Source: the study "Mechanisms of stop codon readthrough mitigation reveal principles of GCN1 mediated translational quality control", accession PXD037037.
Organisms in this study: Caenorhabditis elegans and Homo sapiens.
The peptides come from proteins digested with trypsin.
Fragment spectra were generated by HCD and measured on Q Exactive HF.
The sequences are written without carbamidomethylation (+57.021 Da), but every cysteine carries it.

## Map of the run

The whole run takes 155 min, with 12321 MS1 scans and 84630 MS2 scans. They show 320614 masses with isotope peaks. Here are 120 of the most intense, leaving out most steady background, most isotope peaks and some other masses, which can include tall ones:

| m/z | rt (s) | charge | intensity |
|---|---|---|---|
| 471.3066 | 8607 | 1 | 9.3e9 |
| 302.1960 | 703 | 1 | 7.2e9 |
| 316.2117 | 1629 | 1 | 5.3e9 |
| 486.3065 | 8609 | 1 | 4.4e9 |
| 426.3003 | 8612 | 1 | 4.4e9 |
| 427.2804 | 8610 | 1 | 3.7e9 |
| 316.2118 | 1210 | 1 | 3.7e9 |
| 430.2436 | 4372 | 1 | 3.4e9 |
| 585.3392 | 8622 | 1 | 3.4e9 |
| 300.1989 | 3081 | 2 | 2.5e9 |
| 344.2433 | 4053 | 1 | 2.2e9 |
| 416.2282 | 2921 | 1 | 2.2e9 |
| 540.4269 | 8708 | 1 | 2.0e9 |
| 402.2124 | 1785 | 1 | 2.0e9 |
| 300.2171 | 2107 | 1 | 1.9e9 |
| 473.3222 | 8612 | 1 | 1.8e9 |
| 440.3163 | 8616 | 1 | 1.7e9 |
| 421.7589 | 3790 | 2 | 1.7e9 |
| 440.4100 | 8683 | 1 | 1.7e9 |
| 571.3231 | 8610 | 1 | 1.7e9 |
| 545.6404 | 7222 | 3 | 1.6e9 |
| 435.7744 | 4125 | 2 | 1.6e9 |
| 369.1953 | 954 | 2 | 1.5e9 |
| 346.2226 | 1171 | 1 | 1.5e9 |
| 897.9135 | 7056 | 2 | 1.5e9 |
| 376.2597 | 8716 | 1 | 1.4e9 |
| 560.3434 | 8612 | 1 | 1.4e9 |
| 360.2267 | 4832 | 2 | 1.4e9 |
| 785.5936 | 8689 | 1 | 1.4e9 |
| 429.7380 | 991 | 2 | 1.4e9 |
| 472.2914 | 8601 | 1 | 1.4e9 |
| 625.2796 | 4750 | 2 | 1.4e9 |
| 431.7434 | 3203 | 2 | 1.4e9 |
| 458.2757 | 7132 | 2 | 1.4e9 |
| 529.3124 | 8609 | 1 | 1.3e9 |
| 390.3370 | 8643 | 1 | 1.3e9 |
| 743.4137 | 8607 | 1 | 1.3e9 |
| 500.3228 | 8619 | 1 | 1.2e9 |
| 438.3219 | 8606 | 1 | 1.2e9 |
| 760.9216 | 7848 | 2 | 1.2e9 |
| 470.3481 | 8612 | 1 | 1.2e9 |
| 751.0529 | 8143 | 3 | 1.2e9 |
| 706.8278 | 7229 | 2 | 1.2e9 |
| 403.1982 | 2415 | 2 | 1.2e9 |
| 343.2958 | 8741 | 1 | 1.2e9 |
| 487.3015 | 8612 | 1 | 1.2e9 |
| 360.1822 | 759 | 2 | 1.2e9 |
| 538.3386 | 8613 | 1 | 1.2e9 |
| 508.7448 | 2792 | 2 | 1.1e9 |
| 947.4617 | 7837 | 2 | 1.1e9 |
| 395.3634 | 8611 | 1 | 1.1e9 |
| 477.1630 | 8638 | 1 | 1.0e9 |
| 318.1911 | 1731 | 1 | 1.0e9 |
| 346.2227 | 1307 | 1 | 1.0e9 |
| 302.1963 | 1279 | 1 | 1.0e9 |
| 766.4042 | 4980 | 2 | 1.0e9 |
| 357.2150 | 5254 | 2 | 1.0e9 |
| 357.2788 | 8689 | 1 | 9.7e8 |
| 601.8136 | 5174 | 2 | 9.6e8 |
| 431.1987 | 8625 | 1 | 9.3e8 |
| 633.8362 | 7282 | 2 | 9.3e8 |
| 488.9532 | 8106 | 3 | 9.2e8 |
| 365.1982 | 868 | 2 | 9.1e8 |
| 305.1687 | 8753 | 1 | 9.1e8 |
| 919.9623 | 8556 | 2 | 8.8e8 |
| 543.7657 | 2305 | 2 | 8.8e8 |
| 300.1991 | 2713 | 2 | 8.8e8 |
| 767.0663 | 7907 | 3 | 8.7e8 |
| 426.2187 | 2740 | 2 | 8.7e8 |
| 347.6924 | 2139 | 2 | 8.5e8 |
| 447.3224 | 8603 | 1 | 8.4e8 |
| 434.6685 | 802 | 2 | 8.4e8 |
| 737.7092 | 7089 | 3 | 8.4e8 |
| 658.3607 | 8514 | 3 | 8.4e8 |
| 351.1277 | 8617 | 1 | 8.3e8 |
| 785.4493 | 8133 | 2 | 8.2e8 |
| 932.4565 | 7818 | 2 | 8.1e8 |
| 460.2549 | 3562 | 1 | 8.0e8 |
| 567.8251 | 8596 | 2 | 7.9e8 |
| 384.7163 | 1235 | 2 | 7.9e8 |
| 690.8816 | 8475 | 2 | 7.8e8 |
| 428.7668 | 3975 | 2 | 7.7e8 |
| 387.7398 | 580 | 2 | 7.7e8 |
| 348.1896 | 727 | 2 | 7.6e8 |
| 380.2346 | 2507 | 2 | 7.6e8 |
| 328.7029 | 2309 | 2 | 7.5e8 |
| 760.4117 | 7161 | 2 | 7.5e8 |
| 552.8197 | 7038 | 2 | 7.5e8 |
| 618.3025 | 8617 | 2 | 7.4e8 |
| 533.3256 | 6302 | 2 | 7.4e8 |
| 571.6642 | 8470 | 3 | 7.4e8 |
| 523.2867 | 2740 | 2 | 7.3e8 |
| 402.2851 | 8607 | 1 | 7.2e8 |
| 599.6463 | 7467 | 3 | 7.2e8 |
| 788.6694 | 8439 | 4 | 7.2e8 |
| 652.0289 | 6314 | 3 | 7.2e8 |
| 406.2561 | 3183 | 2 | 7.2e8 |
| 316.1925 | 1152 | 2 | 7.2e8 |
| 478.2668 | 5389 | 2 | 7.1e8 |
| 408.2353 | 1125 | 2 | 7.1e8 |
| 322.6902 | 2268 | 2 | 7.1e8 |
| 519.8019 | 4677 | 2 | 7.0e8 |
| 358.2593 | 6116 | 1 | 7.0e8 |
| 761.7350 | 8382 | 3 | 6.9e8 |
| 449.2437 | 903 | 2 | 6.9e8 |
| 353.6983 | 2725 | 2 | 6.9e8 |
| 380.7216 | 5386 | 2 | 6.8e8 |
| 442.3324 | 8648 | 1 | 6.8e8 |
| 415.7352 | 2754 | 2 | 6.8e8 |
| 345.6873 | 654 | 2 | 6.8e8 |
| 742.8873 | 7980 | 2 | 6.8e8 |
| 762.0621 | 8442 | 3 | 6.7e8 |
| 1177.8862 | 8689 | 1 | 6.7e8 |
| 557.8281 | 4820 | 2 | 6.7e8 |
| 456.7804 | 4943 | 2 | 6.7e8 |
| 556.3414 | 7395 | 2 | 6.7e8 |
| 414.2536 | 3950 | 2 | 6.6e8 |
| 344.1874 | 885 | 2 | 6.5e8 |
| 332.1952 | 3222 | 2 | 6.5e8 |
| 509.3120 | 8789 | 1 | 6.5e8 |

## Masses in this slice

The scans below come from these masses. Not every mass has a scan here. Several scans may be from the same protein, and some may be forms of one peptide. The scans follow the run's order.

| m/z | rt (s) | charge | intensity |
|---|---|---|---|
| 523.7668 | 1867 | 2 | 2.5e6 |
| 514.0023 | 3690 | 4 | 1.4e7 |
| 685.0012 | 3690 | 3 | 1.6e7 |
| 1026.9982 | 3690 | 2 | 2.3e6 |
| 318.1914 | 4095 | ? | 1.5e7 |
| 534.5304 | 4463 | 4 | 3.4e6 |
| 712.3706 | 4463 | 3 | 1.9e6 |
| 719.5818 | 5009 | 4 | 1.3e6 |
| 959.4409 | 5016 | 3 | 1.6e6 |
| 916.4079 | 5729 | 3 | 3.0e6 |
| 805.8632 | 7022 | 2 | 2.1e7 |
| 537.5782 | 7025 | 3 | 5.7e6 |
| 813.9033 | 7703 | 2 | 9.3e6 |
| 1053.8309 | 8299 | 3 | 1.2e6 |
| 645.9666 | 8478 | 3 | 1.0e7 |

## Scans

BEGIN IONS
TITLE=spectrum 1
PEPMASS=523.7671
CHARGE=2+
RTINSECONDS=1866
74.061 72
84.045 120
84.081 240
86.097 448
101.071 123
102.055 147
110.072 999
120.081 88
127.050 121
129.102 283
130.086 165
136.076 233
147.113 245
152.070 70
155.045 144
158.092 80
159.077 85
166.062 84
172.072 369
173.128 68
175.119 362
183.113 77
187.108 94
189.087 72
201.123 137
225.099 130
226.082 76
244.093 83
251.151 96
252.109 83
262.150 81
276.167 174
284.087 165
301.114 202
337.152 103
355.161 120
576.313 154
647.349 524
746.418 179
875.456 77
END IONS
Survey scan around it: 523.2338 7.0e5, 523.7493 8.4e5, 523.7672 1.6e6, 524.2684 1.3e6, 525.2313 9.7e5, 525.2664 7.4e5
Suggested sequence: GNEVANSISR, probability 0.99
Source protein: Protein containing ALS2cr12 (ALS2CR12) signature (pals-28, Q17468)
Peak labels:
- y1, 175.119
- y2, 262.150
- y5, 576.313
- y6, 647.349
- y7, 746.418
- y8, 875.456
- b2, 172.072
- b3, 301.114
- y1-17, 158.092
- b2-17, 155.045
- b3-17, 284.087
- immonium E-18, 84.045
- immonium L/I, 86.097
- immonium E, 102.055

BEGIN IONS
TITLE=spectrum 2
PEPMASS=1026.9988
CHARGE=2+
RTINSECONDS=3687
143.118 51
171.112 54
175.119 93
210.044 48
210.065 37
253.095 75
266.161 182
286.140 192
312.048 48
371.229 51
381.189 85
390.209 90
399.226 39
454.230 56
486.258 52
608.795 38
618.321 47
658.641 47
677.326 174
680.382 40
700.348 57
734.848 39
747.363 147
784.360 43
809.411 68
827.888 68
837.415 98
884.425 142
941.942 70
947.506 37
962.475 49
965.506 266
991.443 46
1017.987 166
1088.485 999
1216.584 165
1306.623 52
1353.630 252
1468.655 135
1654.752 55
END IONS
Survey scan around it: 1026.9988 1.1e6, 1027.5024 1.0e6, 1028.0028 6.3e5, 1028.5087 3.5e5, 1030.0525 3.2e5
Suggested sequence: AVDLSVDHKPEDEVETNR, probability 0.99
Source protein: Protein phosphatase ppm-1.G (ppm-1.G, P49595)
Peak labels:
- y1, 175.119
- y3, 390.209
- y5, 618.321
- y6, 747.363
- y8, 991.443
- y9, 1088.485
- y10, 1216.584
- y10^2, 608.795
- y11, 1353.630
- y11^2, 677.326
- y12, 1468.655
- y12^2, 734.848
- y13^2, 784.360
- y14, 1654.752
- y14^2, 827.888
- y15^2, 884.425
- y16^2, 941.942
- b2, 171.112
- b3, 286.140
- b4, 399.226
- b5, 486.258
- b7, 700.348
- b8, 837.415
- b9, 965.506
- b12, 1306.623
- b9-18, 947.506
- a2, 143.118
- a4, 371.229
- a8, 809.411
- precursor-18^2, 1017.987
- internal DH, 253.095
- internal HK, 266.161
- internal DHK, 381.189

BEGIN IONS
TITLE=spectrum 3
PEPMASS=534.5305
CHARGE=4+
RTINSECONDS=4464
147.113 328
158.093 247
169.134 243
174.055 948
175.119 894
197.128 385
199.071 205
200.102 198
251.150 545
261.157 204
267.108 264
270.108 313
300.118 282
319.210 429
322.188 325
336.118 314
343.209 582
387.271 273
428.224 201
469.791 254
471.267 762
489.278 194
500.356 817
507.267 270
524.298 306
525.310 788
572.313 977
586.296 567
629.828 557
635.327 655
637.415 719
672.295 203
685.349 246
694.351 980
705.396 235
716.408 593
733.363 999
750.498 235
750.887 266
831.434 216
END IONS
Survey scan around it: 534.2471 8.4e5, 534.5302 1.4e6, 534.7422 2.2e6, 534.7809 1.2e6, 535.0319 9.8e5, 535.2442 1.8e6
Suggested sequence: IHAAGGQIEDGRVN[+0.9840]GGLNLSR, probability 0.99
Source protein: Protein phosphatase ppm-1.G (ppm-1.G, P49595)
Peak labels:
- y1, 175.119
- y4, 489.278
- y7, 716.408
- y8, 831.434
- y11^2, 572.313
- y12^2, 629.828
- y13^2, 694.351
- y14^2, 750.887
- b2, 251.150
- b3, 322.188
- b6, 507.267
- b7, 635.327
- y1-17, 158.093
- y4-18, 471.267
- y13-18^2, 685.349
- internal AAG, 200.102
- internal DGRV, 428.224

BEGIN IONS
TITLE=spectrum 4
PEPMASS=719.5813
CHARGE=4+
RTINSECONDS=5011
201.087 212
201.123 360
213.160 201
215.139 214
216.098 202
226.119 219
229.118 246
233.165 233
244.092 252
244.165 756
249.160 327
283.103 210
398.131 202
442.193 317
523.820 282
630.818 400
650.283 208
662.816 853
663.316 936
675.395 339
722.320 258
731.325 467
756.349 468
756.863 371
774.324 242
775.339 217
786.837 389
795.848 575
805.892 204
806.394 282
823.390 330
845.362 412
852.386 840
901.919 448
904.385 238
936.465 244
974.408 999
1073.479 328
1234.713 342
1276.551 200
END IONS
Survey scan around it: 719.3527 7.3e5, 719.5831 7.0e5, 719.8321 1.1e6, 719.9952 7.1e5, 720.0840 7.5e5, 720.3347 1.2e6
Suggested sequence: KENEDASAEVVIENAEDKEEEEGSPK, probability 0.90
Source protein: Protein phosphatase ppm-1.G (ppm-1.G, P49595)
Peak labels:
- y2, 244.165
- y7, 775.339
- y8, 904.385
- y11, 1276.551
- y13^2, 731.325
- y14^2, 795.848
- y15^2, 852.386
- y16^2, 901.919
- b7, 774.324
- b8, 845.362
- b9, 974.408
- b10, 1073.479
- y13-18^2, 722.320
- y14-18^2, 786.837
- b14-17^2, 756.349
- internal AE, 201.087
- internal EV-28, 201.123
- internal VI, 213.160
- internal EN-28, 216.098
- internal EV, 229.118
- internal EN, 244.092

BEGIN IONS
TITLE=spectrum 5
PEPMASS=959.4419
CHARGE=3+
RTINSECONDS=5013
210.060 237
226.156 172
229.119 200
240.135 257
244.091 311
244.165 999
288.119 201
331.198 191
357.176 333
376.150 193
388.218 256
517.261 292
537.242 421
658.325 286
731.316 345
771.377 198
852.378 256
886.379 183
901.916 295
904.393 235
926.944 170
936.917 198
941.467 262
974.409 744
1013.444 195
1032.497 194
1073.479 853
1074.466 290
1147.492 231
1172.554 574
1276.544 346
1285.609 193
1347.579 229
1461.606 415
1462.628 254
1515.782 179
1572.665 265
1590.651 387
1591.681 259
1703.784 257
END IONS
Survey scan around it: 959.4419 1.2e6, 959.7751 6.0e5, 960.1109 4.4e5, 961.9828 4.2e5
Suggested sequence: KENEDASAEVVIENAEDKEEEEGSPK as its M+1 isotope, probability 0.99
Source protein: Protein phosphatase ppm-1.G (ppm-1.G, P49595)
Peak labels:
- y2, 244.165
- y3, 331.198
- y4, 388.218
- y5, 517.261
- y8, 904.393
- y9, 1032.497
- y10, 1147.492
- y11, 1276.544
- y12, 1347.579
- y13, 1461.606
- y13^2, 731.316
- y14, 1590.651
- y15, 1703.784
- y15^2, 852.378
- y16^2, 901.916
- b9, 974.409
- b10, 1073.479
- b10^2, 537.242
- b11, 1172.554
- b12, 1285.609
- y2-18, 226.156
- y8-18, 886.379
- y14-18, 1572.665
- b2-18, 240.135
- internal EV, 229.119
- internal EN, 244.091
- internal SAE, 288.119
- internal IEN, 357.176

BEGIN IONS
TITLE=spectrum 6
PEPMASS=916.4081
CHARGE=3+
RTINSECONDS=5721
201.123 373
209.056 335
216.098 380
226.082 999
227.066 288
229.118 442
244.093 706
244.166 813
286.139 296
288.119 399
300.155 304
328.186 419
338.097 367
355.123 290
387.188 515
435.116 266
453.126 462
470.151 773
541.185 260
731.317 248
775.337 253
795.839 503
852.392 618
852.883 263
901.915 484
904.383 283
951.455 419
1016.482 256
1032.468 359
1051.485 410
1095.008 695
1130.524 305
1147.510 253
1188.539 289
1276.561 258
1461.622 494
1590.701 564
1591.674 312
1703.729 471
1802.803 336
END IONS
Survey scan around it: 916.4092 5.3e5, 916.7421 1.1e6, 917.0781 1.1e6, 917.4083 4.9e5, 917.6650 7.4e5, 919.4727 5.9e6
Compared with scan 4, this peptide measures about 128.09 Da lighter. Recurring here: scan 4's y2, y7, y8, y11, y13^2, y14^2, y15^2 and y16^2.
Suggested sequence: ENEDASAEVVIENAEDKEEEEGSPK, probability 0.99
Source protein: Protein phosphatase ppm-1.G (ppm-1.G, P49595)
Peak labels:
- y2, 244.166
- y7, 775.337
- y8, 904.383
- y9, 1032.468
- y10, 1147.510
- y11, 1276.561
- y13, 1461.622
- y13^2, 731.317
- y14, 1590.701
- y14^2, 795.839
- y15, 1703.729
- y15^2, 852.392
- y16, 1802.803
- y16^2, 901.915
- y17^2, 951.455
- y19^2, 1051.485
- y20^2, 1095.008
- y21^2, 1130.524
- b2, 244.093
- b2-18, 226.082
- b2-17, 227.066
- b3-18, 355.123
- b4-18, 470.151
- b5-18, 541.185
- a2, 216.098
- internal EV-28, 201.123
- internal EV, 229.118
- internal SAE, 288.119
- internal AEV, 300.155
- internal EVV, 328.186
- internal KEE, 387.188

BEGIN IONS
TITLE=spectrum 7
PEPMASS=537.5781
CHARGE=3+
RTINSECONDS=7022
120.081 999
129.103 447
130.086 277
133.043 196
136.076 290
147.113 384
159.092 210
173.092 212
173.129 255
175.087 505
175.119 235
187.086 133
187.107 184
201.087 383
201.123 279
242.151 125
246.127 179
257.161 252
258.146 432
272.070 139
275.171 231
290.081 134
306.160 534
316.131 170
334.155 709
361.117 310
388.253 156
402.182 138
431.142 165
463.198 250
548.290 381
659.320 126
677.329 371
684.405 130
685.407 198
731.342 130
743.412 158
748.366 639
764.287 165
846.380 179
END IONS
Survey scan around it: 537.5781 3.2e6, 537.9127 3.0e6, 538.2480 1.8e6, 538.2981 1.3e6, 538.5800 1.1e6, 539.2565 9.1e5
Suggested sequence: FWEADDVAECLQK, probability 0.99
Source protein: Protein phosphatase ppm-1.G (ppm-1.G, P49595)
Peak labels:
- y1, 147.113
- y2, 275.171
- y3, 388.253
- y4, 548.290
- y5, 677.329
- y6, 748.366
- b2, 334.155
- b3, 463.198
- b6, 764.287
- y1-18, 129.103
- y1-17, 130.086
- y2-18, 257.161
- y2-17, 258.146
- y5-18, 659.320
- y6-17, 731.342
- a2, 306.160
- internal EA-28, 173.092
- internal EA, 201.087
- internal LQ, 242.151
- internal EC-18, 272.070
- internal EC, 290.081
- internal WE, 316.131
- internal AEC, 361.117
- internal CLQ, 402.182
- internal EADD, 431.142
- immonium F, 120.081
- immonium C(cam), 133.043
- immonium W, 159.092

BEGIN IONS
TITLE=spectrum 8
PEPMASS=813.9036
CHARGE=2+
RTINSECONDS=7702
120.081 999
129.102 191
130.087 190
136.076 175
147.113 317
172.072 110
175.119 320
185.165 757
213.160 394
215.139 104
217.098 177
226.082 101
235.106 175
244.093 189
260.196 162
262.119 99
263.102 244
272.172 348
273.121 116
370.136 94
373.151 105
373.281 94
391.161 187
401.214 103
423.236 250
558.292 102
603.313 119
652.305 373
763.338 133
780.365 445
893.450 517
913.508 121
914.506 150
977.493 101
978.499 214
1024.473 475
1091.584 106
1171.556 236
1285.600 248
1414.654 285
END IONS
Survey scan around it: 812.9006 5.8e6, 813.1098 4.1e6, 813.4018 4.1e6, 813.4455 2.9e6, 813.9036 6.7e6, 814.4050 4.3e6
Suggested sequence: VIENFMIQGGDFTR, probability 0.99
Source protein: Peptidyl-prolyl cis-trans isomerase 6 (cyn-6, P52014)
Peak labels:
- y1, 175.119
- y3, 423.236
- y6, 652.305
- y7, 780.365
- y8, 893.450
- y10, 1171.556
- y11, 1285.600
- y12, 1414.654
- b2, 213.160
- b5, 603.313
- y7-17, 763.338
- a2, 185.165
- internal EN-18, 226.082
- internal DF-28, 235.106
- internal EN, 244.093
- internal NF, 262.119
- internal DF, 263.102
- internal ENF-18, 373.151
- internal ENF, 391.161
- immonium F, 120.081

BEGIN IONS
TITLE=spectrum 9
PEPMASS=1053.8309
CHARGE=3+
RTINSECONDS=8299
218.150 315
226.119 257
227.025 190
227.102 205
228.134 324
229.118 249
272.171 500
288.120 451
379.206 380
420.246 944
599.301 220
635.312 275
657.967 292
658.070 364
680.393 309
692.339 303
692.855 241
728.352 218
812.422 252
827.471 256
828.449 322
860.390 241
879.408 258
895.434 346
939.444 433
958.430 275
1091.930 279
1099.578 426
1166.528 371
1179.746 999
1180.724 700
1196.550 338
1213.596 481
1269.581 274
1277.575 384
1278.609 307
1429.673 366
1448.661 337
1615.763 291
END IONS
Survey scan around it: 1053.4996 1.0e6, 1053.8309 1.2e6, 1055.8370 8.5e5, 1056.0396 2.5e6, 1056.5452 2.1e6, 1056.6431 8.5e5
Suggested sequence: LQHYGPGWLSM[+15.9949]ANAGEDTNGSQFFITTAK as its M+2 isotope, probability 0.85 or something unlisted, probability 0.15
Source protein: Peptidyl-prolyl cis-trans isomerase 6 (cyn-6, P52014)
Peak labels:
- y2, 218.150
- y4, 420.246
- y6, 680.393
- y7, 827.471
- y10, 1099.578
- y13, 1429.673
- y15, 1615.763
- b3, 379.206
- b5, 599.301
- b8, 939.444
- b11-17, 1269.581

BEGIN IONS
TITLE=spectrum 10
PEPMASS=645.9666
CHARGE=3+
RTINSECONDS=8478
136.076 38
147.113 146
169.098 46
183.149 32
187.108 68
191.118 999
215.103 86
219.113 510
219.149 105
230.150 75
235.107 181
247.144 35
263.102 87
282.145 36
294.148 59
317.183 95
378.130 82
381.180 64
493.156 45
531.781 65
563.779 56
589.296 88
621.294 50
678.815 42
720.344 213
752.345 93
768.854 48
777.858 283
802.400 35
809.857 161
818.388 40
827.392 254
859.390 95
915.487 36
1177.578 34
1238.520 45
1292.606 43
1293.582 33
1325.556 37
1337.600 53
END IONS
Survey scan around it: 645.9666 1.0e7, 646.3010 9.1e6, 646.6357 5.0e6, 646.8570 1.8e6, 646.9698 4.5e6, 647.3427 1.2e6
Suggested sequence: AFVDFDDFIRAEESM[+15.9949]K, probability 0.99
Source protein: Protein phosphatase ppm-1.G (ppm-1.G, P49595)
Peak labels:
- y1, 147.113
- y2, 294.148
- y3, 381.180
- y9^2, 563.779
- y10^2, 621.294
- y11^2, 678.815
- y12^2, 752.345
- y13^2, 809.857
- y14^2, 859.390
- b2, 219.113
- y2-64, 230.150
- y3-64, 317.183
- y7-64, 802.400
- y8-64, 915.487
- y9-64^2, 531.781
- y10-64, 1177.578
- y10-64^2, 589.296
- y11-64, 1292.606
- y12-64^2, 720.344
- y13-64^2, 777.858
- y14-64^2, 827.392
- a2, 191.118
- internal VD-28, 187.108
- internal VD, 215.103
- internal FV-28, 219.149
- internal DF-28, 235.107
- internal FV, 247.144
- internal DF, 263.102
- internal DFD, 378.130
- internal DFDD, 493.156

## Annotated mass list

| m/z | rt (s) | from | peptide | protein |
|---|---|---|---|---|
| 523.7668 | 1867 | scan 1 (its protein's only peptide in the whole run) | GNEVANSISR | pals-28 (rests on one peptide) |
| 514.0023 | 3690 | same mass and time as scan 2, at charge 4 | AVDLSVDHKPEDEVETNR | ppm-1.G |
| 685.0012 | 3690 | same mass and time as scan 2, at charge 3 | AVDLSVDHKPEDEVETNR | ppm-1.G |
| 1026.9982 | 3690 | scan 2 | AVDLSVDHKPEDEVETNR | ppm-1.G |
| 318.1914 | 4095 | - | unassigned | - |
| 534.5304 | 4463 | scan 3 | IHAAGGQIEDGRVN[+0.9840]GGLNLSR | ppm-1.G |
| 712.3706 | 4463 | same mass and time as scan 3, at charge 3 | IHAAGGQIEDGRVN[+0.9840]GGLNLSR | ppm-1.G |
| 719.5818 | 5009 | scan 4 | KENEDASAEVVIENAEDKEEEEGSPK | ppm-1.G |
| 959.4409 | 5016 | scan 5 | KENEDASAEVVIENAEDKEEEEGSPK as its M+1 isotope | ppm-1.G |
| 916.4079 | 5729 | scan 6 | ENEDASAEVVIENAEDKEEEEGSPK | ppm-1.G |
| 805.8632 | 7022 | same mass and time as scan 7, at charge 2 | FWEADDVAECLQK | ppm-1.G |
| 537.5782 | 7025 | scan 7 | FWEADDVAECLQK | ppm-1.G |
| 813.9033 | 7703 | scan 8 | VIENFMIQGGDFTR | cyn-6 |
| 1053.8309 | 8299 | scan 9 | LQHYGPGWLSM[+15.9949]ANAGEDTNGSQFFITTAK as its M+2 isotope | cyn-6 |
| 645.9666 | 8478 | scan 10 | AFVDFDDFIRAEESM[+15.9949]K | ppm-1.G |

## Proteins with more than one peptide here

- Scans 2, 3, 4, 5, 6, 7 and 10: 6 peptides of Protein phosphatase ppm-1.G (ppm-1.G, P49595). These scans cover residues 81-109, 196-221 and 347-385 of its 491 residues.
- Scans 8 and 9: 2 peptides of Peptidyl-prolyl cis-trans isomerase 6 (cyn-6, P52014). These scans cover residues 78-91 and 112-140 of its 201 residues.